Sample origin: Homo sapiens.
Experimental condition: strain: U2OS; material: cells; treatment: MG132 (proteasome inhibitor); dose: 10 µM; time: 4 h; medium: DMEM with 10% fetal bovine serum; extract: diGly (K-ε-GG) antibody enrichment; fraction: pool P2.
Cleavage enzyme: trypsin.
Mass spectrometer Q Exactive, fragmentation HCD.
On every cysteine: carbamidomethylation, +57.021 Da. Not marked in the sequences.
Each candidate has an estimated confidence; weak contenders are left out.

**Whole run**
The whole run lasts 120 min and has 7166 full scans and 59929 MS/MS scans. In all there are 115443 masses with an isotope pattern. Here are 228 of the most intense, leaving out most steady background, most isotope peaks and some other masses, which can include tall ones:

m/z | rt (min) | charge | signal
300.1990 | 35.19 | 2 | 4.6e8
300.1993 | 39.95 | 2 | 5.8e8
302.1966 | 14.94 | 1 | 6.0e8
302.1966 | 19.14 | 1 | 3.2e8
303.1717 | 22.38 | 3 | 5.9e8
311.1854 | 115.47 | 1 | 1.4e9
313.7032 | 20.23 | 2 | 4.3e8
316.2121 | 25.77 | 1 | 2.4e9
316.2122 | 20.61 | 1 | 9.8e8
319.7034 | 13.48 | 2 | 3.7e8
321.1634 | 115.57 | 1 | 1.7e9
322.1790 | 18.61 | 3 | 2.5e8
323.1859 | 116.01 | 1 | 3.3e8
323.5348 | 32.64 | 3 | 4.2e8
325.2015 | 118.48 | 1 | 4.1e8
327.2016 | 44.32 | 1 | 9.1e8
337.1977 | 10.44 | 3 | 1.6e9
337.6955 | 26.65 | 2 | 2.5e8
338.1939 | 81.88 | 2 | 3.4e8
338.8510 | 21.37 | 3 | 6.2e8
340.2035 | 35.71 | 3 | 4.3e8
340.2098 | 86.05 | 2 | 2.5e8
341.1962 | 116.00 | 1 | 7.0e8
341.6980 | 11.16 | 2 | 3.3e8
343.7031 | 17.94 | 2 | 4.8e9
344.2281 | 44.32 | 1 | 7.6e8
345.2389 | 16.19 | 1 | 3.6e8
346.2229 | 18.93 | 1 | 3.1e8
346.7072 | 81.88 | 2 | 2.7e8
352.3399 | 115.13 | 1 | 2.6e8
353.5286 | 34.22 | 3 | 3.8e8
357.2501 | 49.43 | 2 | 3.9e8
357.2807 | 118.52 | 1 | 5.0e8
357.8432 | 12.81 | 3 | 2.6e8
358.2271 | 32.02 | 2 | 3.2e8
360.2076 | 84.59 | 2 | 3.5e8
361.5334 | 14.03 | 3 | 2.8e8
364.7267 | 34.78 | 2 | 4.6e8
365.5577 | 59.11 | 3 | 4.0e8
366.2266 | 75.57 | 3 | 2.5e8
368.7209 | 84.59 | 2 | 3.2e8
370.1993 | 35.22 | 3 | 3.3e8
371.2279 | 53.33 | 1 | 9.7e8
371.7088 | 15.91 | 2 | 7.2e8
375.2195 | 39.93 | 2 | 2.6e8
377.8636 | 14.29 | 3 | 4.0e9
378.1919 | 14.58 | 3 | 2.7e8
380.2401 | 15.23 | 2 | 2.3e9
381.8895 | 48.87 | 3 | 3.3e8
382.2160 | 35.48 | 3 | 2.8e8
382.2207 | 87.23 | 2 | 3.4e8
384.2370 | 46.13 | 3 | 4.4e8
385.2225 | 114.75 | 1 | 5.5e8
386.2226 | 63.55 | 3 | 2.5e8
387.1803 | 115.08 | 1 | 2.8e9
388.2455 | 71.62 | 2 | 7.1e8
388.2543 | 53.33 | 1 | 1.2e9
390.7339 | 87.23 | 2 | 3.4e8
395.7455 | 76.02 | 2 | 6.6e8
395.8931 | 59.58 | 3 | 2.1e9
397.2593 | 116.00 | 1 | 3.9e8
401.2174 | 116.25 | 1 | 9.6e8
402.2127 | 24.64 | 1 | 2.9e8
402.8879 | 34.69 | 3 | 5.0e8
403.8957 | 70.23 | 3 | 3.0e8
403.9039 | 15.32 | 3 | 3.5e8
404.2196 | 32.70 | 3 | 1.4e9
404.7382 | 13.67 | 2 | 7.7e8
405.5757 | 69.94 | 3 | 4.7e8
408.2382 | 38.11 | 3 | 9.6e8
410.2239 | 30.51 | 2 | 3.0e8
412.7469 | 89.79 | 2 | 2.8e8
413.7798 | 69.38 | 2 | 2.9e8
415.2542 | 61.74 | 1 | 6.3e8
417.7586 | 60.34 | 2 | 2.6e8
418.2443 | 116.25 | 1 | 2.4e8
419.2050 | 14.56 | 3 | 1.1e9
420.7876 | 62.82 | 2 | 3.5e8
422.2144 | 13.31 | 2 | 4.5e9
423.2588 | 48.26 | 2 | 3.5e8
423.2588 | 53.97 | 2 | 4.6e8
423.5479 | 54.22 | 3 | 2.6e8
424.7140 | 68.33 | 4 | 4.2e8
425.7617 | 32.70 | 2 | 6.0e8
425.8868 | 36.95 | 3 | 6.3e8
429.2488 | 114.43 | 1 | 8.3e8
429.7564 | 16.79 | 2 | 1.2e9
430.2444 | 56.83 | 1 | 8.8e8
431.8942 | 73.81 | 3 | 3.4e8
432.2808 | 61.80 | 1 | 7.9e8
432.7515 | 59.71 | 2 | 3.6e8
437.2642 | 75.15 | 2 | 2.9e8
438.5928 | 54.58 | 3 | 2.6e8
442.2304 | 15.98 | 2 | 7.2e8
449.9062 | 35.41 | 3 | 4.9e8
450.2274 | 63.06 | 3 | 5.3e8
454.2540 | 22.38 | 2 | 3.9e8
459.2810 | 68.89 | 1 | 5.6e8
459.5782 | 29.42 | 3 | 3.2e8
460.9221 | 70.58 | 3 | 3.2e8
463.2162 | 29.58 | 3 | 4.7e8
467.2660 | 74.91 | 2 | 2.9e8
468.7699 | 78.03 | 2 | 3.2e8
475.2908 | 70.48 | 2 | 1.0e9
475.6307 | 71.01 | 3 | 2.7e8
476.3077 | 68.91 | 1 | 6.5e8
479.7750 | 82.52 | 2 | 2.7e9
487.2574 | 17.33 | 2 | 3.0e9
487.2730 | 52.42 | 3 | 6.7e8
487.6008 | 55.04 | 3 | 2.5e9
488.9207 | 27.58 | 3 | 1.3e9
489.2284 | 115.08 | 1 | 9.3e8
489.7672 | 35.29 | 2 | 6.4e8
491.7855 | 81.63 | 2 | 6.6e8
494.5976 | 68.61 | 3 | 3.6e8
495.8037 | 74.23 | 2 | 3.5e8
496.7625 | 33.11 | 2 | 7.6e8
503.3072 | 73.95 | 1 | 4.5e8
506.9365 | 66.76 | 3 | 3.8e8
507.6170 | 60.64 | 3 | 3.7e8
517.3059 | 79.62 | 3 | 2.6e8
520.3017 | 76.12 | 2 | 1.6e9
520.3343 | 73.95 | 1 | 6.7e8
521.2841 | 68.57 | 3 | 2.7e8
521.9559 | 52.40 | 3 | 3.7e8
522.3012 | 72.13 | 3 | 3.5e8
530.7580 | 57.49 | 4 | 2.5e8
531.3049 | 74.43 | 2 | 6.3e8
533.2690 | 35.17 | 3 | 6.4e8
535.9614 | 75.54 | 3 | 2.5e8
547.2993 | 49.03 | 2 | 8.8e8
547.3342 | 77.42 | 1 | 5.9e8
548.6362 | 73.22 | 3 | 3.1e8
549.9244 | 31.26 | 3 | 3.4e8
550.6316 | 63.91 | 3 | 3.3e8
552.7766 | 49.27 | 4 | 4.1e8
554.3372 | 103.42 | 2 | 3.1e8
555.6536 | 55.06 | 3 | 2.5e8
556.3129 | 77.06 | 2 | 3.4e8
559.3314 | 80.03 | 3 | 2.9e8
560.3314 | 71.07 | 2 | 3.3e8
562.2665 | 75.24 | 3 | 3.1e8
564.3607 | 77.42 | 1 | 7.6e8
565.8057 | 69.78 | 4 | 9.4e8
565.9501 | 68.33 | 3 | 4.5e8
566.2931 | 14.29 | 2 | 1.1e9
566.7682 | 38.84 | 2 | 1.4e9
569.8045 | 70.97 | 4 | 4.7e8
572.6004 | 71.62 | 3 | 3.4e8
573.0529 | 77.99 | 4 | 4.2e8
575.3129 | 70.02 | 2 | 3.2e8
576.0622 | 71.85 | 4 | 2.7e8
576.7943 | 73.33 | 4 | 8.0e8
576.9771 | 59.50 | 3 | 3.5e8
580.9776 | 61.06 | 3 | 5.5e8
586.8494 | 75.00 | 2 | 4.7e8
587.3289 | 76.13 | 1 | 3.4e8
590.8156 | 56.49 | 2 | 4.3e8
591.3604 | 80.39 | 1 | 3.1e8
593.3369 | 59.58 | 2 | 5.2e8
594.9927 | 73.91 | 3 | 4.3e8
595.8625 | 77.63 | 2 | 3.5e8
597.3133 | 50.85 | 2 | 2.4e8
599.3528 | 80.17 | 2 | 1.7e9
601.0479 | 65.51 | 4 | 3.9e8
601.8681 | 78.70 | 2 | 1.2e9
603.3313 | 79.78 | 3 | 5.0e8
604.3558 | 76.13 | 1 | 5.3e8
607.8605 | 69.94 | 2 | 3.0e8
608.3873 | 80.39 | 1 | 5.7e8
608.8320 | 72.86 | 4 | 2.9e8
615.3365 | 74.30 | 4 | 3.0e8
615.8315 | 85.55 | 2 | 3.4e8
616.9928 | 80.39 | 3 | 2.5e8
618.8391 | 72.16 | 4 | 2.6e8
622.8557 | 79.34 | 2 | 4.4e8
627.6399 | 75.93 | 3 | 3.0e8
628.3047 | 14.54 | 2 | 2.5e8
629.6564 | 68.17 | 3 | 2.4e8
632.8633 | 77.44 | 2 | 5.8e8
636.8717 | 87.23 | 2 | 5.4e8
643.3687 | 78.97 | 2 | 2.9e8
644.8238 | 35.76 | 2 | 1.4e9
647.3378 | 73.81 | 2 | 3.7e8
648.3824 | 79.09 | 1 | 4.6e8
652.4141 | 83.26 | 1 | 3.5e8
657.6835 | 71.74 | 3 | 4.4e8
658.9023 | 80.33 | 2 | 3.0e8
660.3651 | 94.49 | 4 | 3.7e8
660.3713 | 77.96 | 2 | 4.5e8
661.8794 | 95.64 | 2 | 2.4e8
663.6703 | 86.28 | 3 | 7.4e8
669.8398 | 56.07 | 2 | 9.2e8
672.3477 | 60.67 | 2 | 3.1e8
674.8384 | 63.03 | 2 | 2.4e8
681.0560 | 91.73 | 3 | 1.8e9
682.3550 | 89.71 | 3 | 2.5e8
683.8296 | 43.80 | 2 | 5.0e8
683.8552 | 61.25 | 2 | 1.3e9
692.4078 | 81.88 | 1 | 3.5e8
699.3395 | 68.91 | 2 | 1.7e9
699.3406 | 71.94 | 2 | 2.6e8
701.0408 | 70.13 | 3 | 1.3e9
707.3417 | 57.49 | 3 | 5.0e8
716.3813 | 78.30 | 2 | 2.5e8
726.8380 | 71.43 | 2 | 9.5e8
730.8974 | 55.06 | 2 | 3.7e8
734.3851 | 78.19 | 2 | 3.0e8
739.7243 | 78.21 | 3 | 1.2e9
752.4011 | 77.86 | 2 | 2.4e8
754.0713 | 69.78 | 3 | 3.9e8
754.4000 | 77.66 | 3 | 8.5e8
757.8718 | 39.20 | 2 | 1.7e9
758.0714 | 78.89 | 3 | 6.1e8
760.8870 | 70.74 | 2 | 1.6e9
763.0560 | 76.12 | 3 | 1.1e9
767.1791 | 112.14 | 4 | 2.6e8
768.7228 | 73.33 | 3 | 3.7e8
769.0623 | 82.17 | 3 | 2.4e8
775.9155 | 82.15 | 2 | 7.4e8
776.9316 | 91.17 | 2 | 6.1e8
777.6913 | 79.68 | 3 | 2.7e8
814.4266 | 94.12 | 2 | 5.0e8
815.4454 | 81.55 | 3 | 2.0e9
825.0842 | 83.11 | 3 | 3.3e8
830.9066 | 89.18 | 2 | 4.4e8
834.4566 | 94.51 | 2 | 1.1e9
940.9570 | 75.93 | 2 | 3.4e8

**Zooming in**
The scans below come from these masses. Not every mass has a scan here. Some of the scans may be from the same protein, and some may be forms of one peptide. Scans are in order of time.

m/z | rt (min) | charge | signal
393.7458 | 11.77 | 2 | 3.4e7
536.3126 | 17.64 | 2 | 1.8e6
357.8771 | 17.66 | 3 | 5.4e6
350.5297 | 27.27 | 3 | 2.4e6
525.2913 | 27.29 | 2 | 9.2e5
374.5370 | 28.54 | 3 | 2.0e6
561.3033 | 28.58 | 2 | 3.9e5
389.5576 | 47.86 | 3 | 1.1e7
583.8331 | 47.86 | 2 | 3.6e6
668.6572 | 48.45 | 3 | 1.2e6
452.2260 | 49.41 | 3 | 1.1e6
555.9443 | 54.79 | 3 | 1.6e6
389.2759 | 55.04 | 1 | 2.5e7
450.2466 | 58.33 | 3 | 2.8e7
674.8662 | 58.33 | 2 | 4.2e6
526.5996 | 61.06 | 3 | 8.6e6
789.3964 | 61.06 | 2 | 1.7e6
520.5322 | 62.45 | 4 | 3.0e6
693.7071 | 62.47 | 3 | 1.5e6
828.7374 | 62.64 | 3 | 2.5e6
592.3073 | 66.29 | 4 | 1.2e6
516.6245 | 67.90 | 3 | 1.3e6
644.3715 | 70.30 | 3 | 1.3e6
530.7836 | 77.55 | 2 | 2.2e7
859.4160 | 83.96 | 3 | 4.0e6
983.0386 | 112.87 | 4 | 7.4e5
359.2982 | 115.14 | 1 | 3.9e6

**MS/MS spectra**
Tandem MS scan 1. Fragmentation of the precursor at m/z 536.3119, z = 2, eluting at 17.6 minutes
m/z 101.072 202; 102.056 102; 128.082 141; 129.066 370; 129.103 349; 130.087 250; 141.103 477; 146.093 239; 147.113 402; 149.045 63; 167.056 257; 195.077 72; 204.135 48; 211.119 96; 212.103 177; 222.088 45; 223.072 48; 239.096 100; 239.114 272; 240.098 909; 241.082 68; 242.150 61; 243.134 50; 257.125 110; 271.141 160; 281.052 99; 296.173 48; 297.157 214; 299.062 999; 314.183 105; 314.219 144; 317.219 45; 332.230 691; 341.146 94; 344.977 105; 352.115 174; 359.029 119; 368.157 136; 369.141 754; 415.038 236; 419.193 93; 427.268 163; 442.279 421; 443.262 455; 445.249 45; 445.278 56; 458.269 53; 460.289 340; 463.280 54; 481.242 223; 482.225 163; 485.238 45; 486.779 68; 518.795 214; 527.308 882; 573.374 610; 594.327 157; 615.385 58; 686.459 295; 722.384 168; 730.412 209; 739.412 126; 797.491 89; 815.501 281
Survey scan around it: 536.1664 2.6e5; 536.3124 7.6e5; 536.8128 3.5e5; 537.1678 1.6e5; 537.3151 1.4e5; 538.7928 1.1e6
Assignments:
  527.308 parent-H2O++
  147.113 y1
  129.103 y1-H2O
  130.087 y1-NH3
  730.412 y7
  101.072 Imm-Q
  427.268 y4-H2O
  314.219 a2
  486.779 y8++
  615.385 y6
  445.278 y4
  317.219 y3
Candidate: VK[+114.0429]DAVQAVK [high]
Source protein: Protein odr-4 homolog (ODR4, Q5SWX8)

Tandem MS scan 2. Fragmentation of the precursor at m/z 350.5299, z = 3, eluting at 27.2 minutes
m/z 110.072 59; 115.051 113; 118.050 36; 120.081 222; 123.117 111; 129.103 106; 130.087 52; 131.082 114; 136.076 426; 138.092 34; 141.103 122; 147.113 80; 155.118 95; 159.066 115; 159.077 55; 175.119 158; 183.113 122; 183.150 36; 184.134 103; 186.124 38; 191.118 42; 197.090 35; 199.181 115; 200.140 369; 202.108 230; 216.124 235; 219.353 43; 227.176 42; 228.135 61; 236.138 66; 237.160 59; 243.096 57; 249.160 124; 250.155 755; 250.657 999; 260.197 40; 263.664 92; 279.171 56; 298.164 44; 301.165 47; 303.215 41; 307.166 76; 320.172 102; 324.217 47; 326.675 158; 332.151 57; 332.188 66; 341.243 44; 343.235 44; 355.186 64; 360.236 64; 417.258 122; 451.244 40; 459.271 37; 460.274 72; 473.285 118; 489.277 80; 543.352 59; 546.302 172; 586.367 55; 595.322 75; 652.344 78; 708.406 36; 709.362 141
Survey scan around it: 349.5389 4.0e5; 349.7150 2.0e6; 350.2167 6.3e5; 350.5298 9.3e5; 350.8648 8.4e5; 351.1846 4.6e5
Assignments:
  136.076 Imm-Y
  200.140 a2
  546.302 y3
  175.119 y1
  709.362 y4
  417.258 y2
  355.186 y4++
  228.135 b2
Candidate: NLLYEK[+114.0429]R [moderate]
Source protein: Proteasome subunit beta type-3 (PSMB3, P49720), if the peptide is right

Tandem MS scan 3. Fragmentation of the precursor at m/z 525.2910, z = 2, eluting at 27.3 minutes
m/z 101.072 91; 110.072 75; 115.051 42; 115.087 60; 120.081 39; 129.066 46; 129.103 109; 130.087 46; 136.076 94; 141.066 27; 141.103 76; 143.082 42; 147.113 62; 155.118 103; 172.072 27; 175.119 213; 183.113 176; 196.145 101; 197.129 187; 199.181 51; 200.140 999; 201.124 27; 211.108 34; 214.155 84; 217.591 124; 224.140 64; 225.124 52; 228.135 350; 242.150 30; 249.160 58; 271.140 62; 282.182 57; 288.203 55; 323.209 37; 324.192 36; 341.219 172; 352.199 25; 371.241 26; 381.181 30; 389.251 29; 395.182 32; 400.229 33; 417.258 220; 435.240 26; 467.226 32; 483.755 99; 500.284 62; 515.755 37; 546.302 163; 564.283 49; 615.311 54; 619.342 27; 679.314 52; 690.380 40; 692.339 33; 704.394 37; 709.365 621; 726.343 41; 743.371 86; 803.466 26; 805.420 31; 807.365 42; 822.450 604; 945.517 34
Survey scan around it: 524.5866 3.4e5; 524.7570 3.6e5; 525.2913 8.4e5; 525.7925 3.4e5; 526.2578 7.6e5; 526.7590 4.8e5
Assignments:
  200.140 a2
  709.365 y4
  822.450 y5
  228.135 b2
  417.258 y2
  175.119 y1
  341.219 b3
  546.302 y3
  136.076 Imm-Y
  615.311 b5-H2O
  323.209 b3-H2O
  324.192 b3-NH3
  211.108 b2-NH3
  400.229 y2-NH3
  692.339 y4-NH3
  805.420 y5-NH3
Candidate: NLLYEK[+114.0429]R [very high]
Source protein: Proteasome subunit beta type-3 (PSMB3, P49720)

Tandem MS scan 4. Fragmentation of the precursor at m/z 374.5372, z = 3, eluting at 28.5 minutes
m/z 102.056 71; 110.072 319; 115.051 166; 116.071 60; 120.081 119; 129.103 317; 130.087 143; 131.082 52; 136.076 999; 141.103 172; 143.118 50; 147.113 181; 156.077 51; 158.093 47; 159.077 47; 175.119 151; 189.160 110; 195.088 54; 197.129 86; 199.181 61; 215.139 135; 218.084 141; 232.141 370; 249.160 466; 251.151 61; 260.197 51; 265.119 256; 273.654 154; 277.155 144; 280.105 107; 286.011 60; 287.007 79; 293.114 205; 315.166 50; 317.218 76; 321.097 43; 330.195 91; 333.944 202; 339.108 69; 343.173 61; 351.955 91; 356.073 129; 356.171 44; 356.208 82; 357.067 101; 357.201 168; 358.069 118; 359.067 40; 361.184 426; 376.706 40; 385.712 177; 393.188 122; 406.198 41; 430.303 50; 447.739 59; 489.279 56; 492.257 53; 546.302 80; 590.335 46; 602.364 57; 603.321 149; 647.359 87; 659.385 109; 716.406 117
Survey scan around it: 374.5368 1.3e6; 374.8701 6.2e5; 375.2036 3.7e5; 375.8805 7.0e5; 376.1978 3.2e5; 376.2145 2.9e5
Assignments:
  136.076 Imm-Y
  249.160 a2
  361.184 y3
  232.141 y2
  175.119 y1
  603.321 y4
  277.155 b2
  716.406 y5
  102.056 Imm-E
  343.173 y3-H2O
  158.093 y1-NH3
  406.198 b3
Candidate: LYELK[+114.0429]EGR [very high]
Source protein: Proteasome subunit beta type-3 (PSMB3, P49720)

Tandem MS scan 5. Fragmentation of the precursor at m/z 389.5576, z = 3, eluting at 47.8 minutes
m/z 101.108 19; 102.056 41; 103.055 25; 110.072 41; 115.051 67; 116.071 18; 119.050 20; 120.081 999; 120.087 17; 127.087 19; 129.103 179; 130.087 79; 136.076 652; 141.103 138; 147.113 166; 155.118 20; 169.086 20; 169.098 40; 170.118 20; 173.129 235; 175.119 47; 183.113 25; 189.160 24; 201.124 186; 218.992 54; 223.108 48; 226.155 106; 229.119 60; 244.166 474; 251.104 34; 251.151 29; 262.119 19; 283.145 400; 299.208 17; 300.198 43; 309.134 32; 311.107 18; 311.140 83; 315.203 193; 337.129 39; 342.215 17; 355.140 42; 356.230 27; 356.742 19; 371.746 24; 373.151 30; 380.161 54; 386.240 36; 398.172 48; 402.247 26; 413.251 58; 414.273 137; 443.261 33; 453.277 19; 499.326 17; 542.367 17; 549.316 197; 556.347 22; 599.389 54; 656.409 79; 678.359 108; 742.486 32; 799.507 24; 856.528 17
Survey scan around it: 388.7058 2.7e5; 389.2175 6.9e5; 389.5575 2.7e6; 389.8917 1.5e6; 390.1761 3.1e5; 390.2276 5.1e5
Assignments:
  120.081 Imm-F
  136.076 Imm-Y
  244.166 y2
  283.145 a2
  173.129 int. SL-CO
  315.203 y3
  201.124 int. SL
  129.103 y1-H2O
  147.113 y1
  141.103 int. AP-CO
  414.273 y4
  226.155 y2-H2O
  311.140 b2
  656.409 y5
  130.087 y1-NH3
  413.251 int. K[+114.0429]VA
  380.161 b3-H2O
  223.108 int. YS-CO
  398.172 b3
  169.098 int. AP
  251.104 int. YS
  443.261 int. SLK[+114.0429]
  356.230 int. LK[+114.0429]
  183.113 int. SL-H2O
  101.108 Imm-K
  856.528 y7
  342.215 int. K[+114.0429]V
Candidate: FYSLK[+114.0429]VAPK [very high]
Source protein: Cytochrome b-c1 complex subunit 2, mitochondrial (UQCRC2, P22695)

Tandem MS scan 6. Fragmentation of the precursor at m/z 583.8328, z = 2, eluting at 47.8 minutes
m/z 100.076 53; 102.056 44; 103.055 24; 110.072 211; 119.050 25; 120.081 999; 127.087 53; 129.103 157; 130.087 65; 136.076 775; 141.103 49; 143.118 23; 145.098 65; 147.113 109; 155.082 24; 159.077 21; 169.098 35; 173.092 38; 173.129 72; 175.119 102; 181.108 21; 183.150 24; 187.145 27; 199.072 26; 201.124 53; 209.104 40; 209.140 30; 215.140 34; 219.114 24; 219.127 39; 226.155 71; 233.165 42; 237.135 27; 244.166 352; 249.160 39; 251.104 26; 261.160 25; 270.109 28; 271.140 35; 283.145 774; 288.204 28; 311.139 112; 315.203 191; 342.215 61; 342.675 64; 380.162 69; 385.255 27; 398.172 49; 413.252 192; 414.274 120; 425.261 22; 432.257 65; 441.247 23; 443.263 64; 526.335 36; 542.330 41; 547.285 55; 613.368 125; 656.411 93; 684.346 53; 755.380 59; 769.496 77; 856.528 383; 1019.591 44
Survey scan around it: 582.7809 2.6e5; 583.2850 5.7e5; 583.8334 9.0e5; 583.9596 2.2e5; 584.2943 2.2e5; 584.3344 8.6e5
Same neutral mass as scan 5, in a different charge state and at about the same time. Shared peaks include that scan's b2, b3, y1, y2, y3, y4, y5 and y7.
Assignments:
  120.081 Imm-F
  136.076 Imm-Y
  283.145 a2
  856.528 y7
  244.166 y2
  413.252 int. K[+114.0429]VA
  315.203 y3
  129.103 y1-H2O
  414.274 y4
  311.139 b2
  147.113 y1
  656.411 y5
  769.496 y6
  173.129 int. SL-CO
  226.155 y2-H2O
  380.162 b3-H2O
  130.087 y1-NH3
  443.263 int. SLK[+114.0429]
  342.215 int. K[+114.0429]V
  201.124 int. SL
  141.103 int. AP-CO
  398.172 b3
  1019.591 y8
  542.330 int. SLK[+114.0429]V
  526.335 int. LK[+114.0429]VA
  169.098 int. AP
  385.255 y6++
  251.104 int. YS
Candidate: FYSLK[+114.0429]VAPK [very high]
Source protein: Cytochrome b-c1 complex subunit 2, mitochondrial (UQCRC2, P22695)

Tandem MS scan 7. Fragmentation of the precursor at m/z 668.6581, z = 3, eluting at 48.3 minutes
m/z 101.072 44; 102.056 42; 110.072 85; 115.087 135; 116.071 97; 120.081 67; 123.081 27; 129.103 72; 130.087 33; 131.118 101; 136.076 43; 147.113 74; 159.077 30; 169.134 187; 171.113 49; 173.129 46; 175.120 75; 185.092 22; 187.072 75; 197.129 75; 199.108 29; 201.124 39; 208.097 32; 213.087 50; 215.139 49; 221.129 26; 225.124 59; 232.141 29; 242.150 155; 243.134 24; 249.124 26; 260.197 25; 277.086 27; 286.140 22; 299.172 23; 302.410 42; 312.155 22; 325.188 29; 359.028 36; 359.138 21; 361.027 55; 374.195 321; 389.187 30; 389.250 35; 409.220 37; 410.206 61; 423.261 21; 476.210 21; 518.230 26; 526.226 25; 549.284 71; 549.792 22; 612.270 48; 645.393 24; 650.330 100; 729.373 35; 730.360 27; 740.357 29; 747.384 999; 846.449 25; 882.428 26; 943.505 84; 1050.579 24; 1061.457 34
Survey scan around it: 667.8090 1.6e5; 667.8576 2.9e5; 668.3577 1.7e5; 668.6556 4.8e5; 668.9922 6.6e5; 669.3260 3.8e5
Assignments:
  747.384 y6
  374.195 y6++
  169.134 int. PV-CO
  242.150 b2
  650.330 y5
  943.505 y8
  175.120 y1
  187.072 int. GE
  197.129 int. PV
  549.284 y4
  225.124 b2-NH3
  213.087 int. DP
  171.113 int. PT-CO
  215.139 int. LT
  101.072 Imm-Q
  102.056 Imm-E
  389.250 y3
  729.373 y6-H2O
  1061.457 b8
  159.077 int. GE-CO
  389.187 b3
  325.188 b3-CH4SO
  199.108 int. PT
  277.086 int. M[+15.9949]E
  730.360 y6-NH3
  882.428 b7-CH4SO
  518.230 b4
  846.449 y7
  185.092 int. DP-CO
  312.155 int. DPV
  359.138 int. PTC
Candidate: LQM[+15.9949]EK[+114.0429]GEDPVPTCLTR [very high]
Source protein: NACHT, LRR and PYD domains-containing protein 2 (NLRP2, Q9NX02) (or a close relative)

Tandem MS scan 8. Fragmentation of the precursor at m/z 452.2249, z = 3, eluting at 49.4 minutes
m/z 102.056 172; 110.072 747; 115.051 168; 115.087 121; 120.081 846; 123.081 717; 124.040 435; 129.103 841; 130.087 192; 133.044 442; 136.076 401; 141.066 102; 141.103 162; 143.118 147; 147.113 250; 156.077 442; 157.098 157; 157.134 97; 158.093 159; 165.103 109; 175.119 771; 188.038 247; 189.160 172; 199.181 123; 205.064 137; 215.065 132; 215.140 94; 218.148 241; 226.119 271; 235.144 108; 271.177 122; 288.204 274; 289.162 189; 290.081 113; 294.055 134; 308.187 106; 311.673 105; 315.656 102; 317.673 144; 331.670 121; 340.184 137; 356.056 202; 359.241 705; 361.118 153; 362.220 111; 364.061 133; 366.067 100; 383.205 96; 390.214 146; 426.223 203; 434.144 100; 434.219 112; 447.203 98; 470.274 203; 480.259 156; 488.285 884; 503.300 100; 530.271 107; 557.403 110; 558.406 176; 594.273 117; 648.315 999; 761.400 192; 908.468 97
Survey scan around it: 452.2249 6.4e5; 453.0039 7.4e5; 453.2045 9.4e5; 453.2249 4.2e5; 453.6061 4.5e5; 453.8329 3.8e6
Assignments:
  648.315 y5
  488.285 y4
  120.081 Imm-F
  175.119 y1
  359.241 y3
  133.044 Imm-C(cam)
  288.204 y2
  470.274 y4-H2O
  761.400 y6
  102.056 Imm-E
  158.093 y1-NH3
  361.118 int. CEA
  205.064 b2
  271.177 y2-NH3
  594.273 b4
  530.271 b4-CH4SO
  315.656 y5-H2O++
  141.066 b2-CH4SO
  503.300 int. K[+114.0429]FL
  447.203 b3
  908.468 y7
  383.205 b3-CH4SO
Candidate: GM[+15.9949]K[+114.0429]FLCEALR [very high]
Source protein: NACHT, LRR and PYD domains-containing protein 2 (NLRP2, Q9NX02)

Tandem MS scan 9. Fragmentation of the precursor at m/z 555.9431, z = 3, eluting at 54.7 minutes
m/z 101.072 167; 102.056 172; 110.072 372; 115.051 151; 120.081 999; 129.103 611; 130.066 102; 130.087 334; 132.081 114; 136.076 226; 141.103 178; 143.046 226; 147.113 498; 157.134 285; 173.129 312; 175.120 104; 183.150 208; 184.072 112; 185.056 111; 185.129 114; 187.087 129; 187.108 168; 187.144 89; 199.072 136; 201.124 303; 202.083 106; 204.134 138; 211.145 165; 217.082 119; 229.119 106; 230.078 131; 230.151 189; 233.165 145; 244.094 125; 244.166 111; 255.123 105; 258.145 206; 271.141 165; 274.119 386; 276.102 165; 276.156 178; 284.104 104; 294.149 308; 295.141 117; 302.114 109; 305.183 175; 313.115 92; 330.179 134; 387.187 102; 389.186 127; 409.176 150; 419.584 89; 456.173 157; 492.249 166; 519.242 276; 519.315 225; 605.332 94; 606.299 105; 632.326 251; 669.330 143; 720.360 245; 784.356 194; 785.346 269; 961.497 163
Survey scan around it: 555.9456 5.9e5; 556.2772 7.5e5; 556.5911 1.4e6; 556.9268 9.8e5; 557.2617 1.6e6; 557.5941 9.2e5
Assignments:
  120.081 Imm-F
  129.103 y1-H2O
  147.113 y1
  130.087 y1-NH3
  519.242 y4
  632.326 y5
  258.145 y2-H2O
  276.156 y2
  102.056 Imm-E
  101.072 Imm-Q
  961.497 y7
  230.078 b2
  202.083 a2
  387.187 y3-H2O
Candidate: NN[+0.9840]QSLFSK[+114.0429]INEEK [low]; N[+0.9840]NQSLFSK[+114.0429]INEEK [very low]
Source protein: GPI ethanolamine phosphate transferase 1 (PIGN, O95427), if the peptide is right

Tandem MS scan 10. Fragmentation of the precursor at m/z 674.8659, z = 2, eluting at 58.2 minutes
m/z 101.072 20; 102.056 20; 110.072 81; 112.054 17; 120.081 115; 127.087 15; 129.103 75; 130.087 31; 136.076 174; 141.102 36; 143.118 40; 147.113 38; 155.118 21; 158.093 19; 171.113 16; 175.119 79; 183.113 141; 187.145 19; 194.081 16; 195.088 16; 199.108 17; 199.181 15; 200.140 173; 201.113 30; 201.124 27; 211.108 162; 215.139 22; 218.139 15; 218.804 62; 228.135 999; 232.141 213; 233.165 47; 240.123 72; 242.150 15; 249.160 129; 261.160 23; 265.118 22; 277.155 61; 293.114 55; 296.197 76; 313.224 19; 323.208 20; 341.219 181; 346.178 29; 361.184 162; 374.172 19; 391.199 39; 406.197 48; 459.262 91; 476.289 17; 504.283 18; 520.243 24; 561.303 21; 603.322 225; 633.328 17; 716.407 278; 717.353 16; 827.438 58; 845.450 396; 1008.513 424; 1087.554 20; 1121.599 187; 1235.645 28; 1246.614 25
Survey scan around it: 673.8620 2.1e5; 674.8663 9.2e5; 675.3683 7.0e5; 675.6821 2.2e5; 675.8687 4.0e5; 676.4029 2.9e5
Relative to scan 4, the neutral mass is about 227.13 Da heavier. The peaks in common include scan 4's y1, y2, y3, y4 and y5. Shifted by that mass: scan 4's b2 to 504.283 (b4 here), b3 to 633.328 (b5 here).
Assignments:
  228.135 b2
  1008.513 y7
  845.450 y6
  716.407 y5
  603.322 y4
  232.141 y2
  1121.599 y8
  341.219 b3
  136.076 Imm-Y
  200.140 a2
  361.184 y3
  211.108 b2-NH3
  249.160 int. LY-CO
  175.119 y1
  277.155 int. LY
  827.438 y6-H2O
  293.114 int. YE
  406.197 int. LYE
  391.199 int. NLY
  1235.645 y9
  520.243 int. NLYE
  265.118 int. YE-CO
  561.303 y8++
  102.056 Imm-E
  323.208 b3-H2O
  158.093 y1-NH3
  313.224 a3
  504.283 b4
  476.289 a4
  633.328 b5
Candidate: LNLYELK[+114.0429]EGR [very high]
Source protein: Proteasome subunit beta type-3 (PSMB3, P49720)

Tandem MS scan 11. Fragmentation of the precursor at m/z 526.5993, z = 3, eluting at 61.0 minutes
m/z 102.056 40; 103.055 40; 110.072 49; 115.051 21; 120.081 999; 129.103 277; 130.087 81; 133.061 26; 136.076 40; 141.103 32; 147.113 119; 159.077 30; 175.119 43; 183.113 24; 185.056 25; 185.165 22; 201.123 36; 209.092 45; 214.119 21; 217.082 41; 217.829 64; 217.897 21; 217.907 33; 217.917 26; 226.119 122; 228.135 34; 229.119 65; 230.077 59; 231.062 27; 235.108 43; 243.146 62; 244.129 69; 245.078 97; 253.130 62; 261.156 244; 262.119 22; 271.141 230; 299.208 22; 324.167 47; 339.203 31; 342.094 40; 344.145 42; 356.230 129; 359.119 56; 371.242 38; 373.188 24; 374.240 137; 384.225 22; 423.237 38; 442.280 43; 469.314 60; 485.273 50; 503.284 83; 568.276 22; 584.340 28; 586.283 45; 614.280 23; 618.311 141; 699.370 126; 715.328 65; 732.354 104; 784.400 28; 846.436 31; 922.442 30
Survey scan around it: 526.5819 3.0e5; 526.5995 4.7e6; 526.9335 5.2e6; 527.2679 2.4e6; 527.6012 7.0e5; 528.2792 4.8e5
Assignments:
  120.081 Imm-F
  129.103 y1-H2O
  261.156 y2
  618.311 y5
  374.240 y3
  356.230 b2
  699.370 b5
  147.113 y1
  732.354 y6
  245.078 int. DE
  503.284 y4
  130.087 y1-NH3
  244.129 y2-NH3
  715.328 y6-NH3
  229.119 int. ID
  243.146 y2-H2O
  469.314 b3
  230.077 int. ND
  359.119 int. NDE
  485.273 y4-H2O
  586.283 int. K[+114.0429]IDD
  344.145 int. IDD
  217.082 int. DE-CO
  102.056 Imm-E
  201.123 int. ID-CO
  228.135 int. LN
  339.203 b2-NH3
  846.436 b6
  584.340 b4
  231.062 int. DD
  262.119 int. FN
Candidate: LK[+114.0429]IDDFNDELNK [very high]
Source protein: NACHT, LRR and PYD domains-containing protein 2 (NLRP2, Q9NX02)

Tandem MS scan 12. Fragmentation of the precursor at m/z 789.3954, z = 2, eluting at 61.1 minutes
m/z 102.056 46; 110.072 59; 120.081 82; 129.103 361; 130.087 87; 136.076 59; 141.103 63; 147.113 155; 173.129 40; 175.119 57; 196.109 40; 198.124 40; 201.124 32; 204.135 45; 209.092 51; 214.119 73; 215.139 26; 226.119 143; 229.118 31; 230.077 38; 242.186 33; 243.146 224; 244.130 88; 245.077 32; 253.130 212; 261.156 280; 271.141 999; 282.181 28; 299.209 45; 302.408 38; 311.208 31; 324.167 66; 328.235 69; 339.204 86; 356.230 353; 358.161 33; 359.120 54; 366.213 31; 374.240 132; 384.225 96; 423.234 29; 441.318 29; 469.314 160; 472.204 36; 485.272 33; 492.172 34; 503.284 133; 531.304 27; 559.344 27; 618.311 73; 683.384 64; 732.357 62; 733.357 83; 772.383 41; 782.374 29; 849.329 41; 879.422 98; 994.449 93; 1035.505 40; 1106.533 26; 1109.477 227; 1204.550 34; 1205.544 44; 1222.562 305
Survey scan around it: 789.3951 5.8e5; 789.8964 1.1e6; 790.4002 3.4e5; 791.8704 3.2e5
The same neutral mass as scan 11, at another charge and at about the same time. Shared peaks include scan 11's b2, b3, y1, y2, y3, y4, y5 and y6.
Assignments:
  129.103 y1-H2O
  356.230 b2
  1222.562 y10
  261.156 y2
  1109.477 y9
  243.146 y2-H2O
  469.314 b3
  147.113 y1
  503.284 y4
  374.240 y3
  879.422 y7
  994.449 y8
  244.130 y2-NH3
  130.087 y1-NH3
  339.204 b2-NH3
  120.081 Imm-F
  618.311 y5
  328.235 a2
  732.357 y6
  359.120 int. NDE
  102.056 Imm-E
  1205.544 y10-NH3
  230.077 int. ND
  472.204 int. NDEL
  492.172 int. DDFN
  1204.550 b9
  358.161 int. DEL
  485.272 y4-H2O
  245.077 int. DE
  201.124 int. ID-CO
  229.118 int. ID
  441.318 a3
Candidate: LK[+114.0429]IDDFNDELNK [very high]
Source protein: NACHT, LRR and PYD domains-containing protein 2 (NLRP2, Q9NX02)

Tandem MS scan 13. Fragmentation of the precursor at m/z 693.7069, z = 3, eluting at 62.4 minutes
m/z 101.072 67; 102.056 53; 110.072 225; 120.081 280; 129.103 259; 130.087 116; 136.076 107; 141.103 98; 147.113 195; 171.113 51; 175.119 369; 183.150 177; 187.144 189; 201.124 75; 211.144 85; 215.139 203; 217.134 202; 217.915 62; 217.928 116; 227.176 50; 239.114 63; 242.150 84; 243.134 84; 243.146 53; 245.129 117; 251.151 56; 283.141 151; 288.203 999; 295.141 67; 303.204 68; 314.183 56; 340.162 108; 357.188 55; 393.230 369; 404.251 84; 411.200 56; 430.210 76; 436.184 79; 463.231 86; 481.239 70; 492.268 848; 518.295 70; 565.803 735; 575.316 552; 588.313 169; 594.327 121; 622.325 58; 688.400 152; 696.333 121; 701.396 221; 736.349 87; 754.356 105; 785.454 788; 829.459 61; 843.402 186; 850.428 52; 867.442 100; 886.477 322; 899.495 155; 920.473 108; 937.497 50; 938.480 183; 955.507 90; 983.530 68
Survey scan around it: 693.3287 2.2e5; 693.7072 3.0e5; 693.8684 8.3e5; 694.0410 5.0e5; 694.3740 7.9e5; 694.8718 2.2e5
Assignments:
  785.454 y8
  575.316 y6
  393.230 y8++
  129.103 y1-H2O
  110.072 Imm-H
  215.139 a2
  147.113 y1
  938.480 b8
  899.495 y9
  688.400 y7
  594.327 b5
  130.087 y1-NH3
  920.473 b8-H2O
  754.356 b6
  867.442 b7
  736.349 b6-H2O
  463.231 b4-H2O
  404.251 y4
  243.134 b2
  481.239 b4
  518.295 y5
  303.204 y3
  102.056 a1
Candidate: ELTHLCLAK[+114.0429]NPIGNTGVK [very high]
Source protein: NACHT, LRR and PYD domains-containing protein 2 (NLRP2, Q9NX02)

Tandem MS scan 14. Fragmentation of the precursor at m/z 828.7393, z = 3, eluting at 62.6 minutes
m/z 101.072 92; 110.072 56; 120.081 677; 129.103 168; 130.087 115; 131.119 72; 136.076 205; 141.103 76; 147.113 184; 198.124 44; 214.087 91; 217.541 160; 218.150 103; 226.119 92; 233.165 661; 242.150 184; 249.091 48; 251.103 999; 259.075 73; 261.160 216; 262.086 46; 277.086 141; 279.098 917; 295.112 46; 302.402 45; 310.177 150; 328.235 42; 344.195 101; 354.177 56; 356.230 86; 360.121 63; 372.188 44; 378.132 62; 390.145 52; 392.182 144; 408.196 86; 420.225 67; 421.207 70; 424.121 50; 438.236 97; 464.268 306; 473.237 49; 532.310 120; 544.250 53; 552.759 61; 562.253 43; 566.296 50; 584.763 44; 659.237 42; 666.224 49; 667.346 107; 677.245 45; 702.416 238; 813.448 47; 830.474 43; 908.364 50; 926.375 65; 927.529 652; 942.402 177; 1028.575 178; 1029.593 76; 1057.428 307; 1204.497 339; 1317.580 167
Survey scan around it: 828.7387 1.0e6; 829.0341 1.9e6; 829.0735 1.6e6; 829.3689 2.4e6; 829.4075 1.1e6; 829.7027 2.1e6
Assignments:
  251.103 a2
  279.098 b2
  927.529 y9
  464.268 y9++
  702.416 y7
  136.076 Imm-Y
  147.113 y1
  242.150 int. IQ
  1028.575 y10
  129.103 y1-H2O
  392.182 b3
  277.086 int. M[+15.9949]E
  532.310 y5
  130.087 y1-NH3
  218.150 y2
  344.195 int. K[+114.0429]T
  101.072 Imm-Q
  226.119 int. PQ
  259.075 int. M[+15.9949]E-H2O
  360.121 int. TM[+15.9949]E-H2O
  378.132 int. TM[+15.9949]E
  354.177 int. EK[+114.0429]-H2O
  473.237 int. TEK[+114.0429]
  249.091 int. TM[+15.9949]
  813.448 y8-NH3
  372.188 int. EK[+114.0429]
  198.124 int. PQ-CO
  830.474 y8
Candidate: DYIQSTM[+15.9949]ETEK[+114.0429]TPQGLSNLAK [high]
Source protein: EKC/KEOPS complex subunit TP53RK (TP53RK, Q96S44)

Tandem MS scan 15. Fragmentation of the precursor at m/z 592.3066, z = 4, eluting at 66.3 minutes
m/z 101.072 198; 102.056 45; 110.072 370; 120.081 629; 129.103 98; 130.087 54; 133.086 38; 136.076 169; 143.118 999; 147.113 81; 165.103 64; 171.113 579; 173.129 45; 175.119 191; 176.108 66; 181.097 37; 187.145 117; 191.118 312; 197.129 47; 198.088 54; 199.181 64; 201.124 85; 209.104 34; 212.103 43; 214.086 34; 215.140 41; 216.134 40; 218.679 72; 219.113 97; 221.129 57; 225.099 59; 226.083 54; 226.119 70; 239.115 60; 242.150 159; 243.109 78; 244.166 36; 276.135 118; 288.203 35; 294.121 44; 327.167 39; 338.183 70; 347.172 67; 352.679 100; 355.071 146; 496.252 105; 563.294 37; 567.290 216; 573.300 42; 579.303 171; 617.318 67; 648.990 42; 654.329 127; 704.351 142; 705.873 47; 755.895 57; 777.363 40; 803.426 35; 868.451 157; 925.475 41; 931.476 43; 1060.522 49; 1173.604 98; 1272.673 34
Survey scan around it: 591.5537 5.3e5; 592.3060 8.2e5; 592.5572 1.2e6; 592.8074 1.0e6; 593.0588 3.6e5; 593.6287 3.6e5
Assignments: no ion series assigned
Candidate: no peptide assigned

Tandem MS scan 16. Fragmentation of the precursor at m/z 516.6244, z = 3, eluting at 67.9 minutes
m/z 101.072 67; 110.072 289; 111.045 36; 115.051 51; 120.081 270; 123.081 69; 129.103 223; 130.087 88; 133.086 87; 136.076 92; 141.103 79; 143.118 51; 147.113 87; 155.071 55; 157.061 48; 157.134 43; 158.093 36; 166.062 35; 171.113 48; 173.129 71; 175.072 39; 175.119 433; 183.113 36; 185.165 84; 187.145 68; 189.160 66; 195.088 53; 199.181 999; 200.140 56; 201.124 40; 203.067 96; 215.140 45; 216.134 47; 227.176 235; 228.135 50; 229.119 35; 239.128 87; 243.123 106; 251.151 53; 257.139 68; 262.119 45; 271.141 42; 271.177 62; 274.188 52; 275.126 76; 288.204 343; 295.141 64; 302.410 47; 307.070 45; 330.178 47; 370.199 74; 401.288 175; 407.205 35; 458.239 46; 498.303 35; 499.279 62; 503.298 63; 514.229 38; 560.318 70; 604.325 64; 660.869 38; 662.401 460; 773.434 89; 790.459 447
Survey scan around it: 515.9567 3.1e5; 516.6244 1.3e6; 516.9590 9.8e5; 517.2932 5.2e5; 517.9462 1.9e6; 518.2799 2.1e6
Assignments:
  199.181 a2
  662.401 y5
  790.459 y6
  175.119 y1
  288.204 y2
  120.081 Imm-F
  227.176 b2
  401.288 y3
  203.067 int. SD
  773.434 y6-NH3
  173.129 int. LS-CO
  560.318 y8++
  101.072 Imm-Q
  271.177 y2-NH3
  200.140 int. NI-CO
  228.135 int. NI
  330.178 int. SK[+114.0429]
  458.239 int. SK[+114.0429]Q
  262.119 int. FN
  201.124 int. LS
  175.072 int. SD-CO
  183.113 int. LS-H2O
  158.093 y1-NH3
  498.303 y4-NH3
Candidate: LLSDSK[+114.0429]QFNILR [very high]
Source protein: GPI ethanolamine phosphate transferase 1 (PIGN, O95427)

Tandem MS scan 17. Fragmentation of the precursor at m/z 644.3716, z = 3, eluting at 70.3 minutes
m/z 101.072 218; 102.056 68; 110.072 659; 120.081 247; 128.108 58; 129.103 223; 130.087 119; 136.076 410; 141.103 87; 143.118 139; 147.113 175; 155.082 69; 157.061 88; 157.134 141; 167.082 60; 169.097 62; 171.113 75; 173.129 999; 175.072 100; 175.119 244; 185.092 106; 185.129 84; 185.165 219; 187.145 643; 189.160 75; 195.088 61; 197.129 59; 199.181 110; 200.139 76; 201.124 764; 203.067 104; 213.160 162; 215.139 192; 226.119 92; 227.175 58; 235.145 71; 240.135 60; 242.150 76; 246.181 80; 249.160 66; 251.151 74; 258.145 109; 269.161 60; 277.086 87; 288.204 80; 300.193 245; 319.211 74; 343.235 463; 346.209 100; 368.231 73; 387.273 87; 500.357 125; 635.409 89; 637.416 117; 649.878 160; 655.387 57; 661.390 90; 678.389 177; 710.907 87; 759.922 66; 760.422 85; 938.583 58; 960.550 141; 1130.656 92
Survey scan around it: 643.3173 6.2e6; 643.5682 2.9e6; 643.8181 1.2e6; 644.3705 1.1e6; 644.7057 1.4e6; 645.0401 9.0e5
Assignments:
  173.129 a2
  201.124 b2
  136.076 Imm-Y
  300.193 b3
  129.103 y1-H2O
  101.072 Imm-Q
  678.389 y13++
  147.113 y1
  649.878 y12++
  960.550 y8
  130.087 y1-NH3
  258.145 y2-NH3
  346.209 y3
  226.119 int. GPA
  1130.656 y10
  661.390 y6
  760.422 y14++ M+1
  242.150 int. AGL
  759.922 y14++
Candidate: TVVLYGPAGLGK[+114.0429]TTLAQK [very high]
Source protein: NACHT, LRR and PYD domains-containing protein 2 (NLRP2, Q9NX02)

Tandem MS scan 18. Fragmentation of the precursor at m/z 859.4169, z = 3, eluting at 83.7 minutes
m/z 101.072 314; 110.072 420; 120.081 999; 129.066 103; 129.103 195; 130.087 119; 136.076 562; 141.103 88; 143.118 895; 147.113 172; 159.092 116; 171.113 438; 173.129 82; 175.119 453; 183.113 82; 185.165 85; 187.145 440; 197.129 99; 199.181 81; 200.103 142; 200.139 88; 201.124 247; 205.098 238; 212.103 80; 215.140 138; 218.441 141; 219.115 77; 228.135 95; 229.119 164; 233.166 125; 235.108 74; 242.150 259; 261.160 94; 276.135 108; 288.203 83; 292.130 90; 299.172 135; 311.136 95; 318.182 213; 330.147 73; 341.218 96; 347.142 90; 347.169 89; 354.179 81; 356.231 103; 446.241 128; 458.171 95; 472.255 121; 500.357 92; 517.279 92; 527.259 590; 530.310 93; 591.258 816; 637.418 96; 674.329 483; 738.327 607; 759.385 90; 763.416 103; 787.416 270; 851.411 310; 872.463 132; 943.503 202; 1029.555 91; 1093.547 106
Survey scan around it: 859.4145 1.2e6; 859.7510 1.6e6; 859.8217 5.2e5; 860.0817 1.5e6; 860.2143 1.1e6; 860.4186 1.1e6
Assignments:
  120.081 Imm-F
  591.258 y5
  738.327 y6
  527.259 y5-CH4SO
  674.329 y6-CH4SO
  175.119 y1
  101.072 Imm-Q
  851.411 y7
  787.416 y7-CH4SO
  205.098 b2
  318.182 b3
  299.172 int. GIQ
  446.241 b4
  1093.547 b10
  517.279 b5
  1029.555 y8-CH4SO
  347.142 int. AQM[+15.9949]
  347.169 y3
Candidate: FGIQAQM[+15.9949]VTTDFQK[+114.0429]IFPM[+15.9949]GDR [very high]
Source protein: Proteasome subunit beta type-3 (PSMB3, P49720)

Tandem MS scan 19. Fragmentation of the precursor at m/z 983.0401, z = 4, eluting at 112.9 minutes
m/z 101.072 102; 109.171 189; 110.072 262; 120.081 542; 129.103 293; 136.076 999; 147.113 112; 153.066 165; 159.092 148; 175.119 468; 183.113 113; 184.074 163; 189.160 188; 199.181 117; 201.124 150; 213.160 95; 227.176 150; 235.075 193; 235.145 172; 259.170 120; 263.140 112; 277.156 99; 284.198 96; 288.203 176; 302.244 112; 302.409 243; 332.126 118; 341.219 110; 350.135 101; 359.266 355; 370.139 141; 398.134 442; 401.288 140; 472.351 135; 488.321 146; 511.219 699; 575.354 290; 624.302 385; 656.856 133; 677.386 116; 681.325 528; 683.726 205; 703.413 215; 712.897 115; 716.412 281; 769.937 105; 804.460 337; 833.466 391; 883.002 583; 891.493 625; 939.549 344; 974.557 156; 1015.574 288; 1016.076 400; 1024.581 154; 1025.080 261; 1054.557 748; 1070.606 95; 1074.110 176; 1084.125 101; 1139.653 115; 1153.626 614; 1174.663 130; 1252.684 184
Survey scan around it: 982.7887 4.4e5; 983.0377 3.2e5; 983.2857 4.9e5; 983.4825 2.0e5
Assignments:
  136.076 Imm-Y
  1054.557 y9
  891.493 y8
  1153.626 y10
  883.002 b15++
  120.081 Imm-F
  175.119 y1
  833.466 b14++
  939.549 b16++
  804.460 y7
  575.354 y5
  110.072 Imm-H
  1025.080 b18-NH3++
  703.413 y6
  235.075 int. SM[+15.9949]
  1252.684 y11
  1074.110 b19-H2O++
  288.203 y2
  235.145 int. YV-CO
  1024.581 b18-H2O++
  227.176 int. LL
  201.124 int. LS
  488.321 y4
  401.288 y3
  1174.663 b21-NH3++
  332.126 b3-H2O
  199.181 int. LL-CO
  712.897 b12++
  1139.653 b20++
  183.113 int. LS-H2O
  263.140 int. YV
  341.219 int. LQV
  101.072 Imm-Q
  350.135 b3
  213.160 int. LV
Candidate: DSFIKEELLVHLLQVLSTVLSM[+15.9949]YVVYSTQSSLLR picked at isotope +2 [very high]
Source protein: GPI ethanolamine phosphate transferase 1 (PIGN, O95427)

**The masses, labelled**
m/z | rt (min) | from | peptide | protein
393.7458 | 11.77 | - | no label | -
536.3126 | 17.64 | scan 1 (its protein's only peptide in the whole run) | VK[+114.0429]DAVQAVK | ODR4 (rests on one peptide)
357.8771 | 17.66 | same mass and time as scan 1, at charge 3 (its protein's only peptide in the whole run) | VK[+114.0429]DAVQAVK | ODR4 (rests on one peptide)
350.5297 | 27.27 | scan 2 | NLLYEK[+114.0429]R (uncertain) | PSMB3, if the peptide is right
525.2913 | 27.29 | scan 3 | NLLYEK[+114.0429]R | PSMB3
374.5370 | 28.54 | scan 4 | LYELK[+114.0429]EGR | PSMB3
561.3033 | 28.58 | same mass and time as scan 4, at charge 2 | LYELK[+114.0429]EGR | PSMB3
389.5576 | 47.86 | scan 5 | FYSLK[+114.0429]VAPK | UQCRC2
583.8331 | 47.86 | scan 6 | FYSLK[+114.0429]VAPK | UQCRC2
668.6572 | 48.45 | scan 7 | LQM[+15.9949]EK[+114.0429]GEDPVPTCLTR | NLRP2 (or a close relative)
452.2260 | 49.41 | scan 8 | GM[+15.9949]K[+114.0429]FLCEALR | NLRP2
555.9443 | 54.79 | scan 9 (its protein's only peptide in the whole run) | NN[+0.9840]QSLFSK[+114.0429]INEEK (only a guess) | PIGN, if the peptide is right (rests on one peptide)
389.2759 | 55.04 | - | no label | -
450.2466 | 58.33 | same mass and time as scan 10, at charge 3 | LNLYELK[+114.0429]EGR | PSMB3
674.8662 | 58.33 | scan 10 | LNLYELK[+114.0429]EGR | PSMB3
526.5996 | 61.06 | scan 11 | LK[+114.0429]IDDFNDELNK | NLRP2
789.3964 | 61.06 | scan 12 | LK[+114.0429]IDDFNDELNK | NLRP2
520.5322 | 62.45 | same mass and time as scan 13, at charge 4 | ELTHLCLAK[+114.0429]NPIGNTGVK | NLRP2
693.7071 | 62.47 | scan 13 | ELTHLCLAK[+114.0429]NPIGNTGVK | NLRP2
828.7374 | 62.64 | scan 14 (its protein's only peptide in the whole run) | DYIQSTM[+15.9949]ETEK[+114.0429]TPQGLSNLAK | TP53RK (rests on one peptide)
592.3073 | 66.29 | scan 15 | no label | -
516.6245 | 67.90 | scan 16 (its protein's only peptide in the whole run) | LLSDSK[+114.0429]QFNILR | PIGN (rests on one peptide)
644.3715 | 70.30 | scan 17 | TVVLYGPAGLGK[+114.0429]TTLAQK | NLRP2
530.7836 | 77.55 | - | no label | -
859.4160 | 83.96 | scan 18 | FGIQAQM[+15.9949]VTTDFQK[+114.0429]IFPM[+15.9949]GDR | PSMB3
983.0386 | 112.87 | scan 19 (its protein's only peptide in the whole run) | DSFIKEELLVHLLQVLSTVLSM[+15.9949]YVVYSTQSSLLR picked at isotope +2 | PIGN (rests on one peptide)
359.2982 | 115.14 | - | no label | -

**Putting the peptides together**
- Scans 3, 4, 10 and 18: 4 peptides of Proteasome subunit beta type-3 (PSMB3, P49720). These scans cover residues 28-48, 71-80 and 93-99 of its 205 residues. Scan 2 may belong here too.
- Scans 7, 8, 11, 12, 13 and 17: 5 peptides of NACHT, LRR and PYD domains-containing protein 2 (NLRP2, Q9NX02). These scans cover residues 208-225, 410-425, 869-886, 941-950 and 1018-1029 of its 1062 residues. 1 of the peptides could also come from a close relative.
- Scans 16 and 19: 2 peptides of GPI ethanolamine phosphate transferase 1 (PIGN, O95427). These scans cover residues 392-403 and 643-676 of its 931 residues. Scan 9 may belong here too.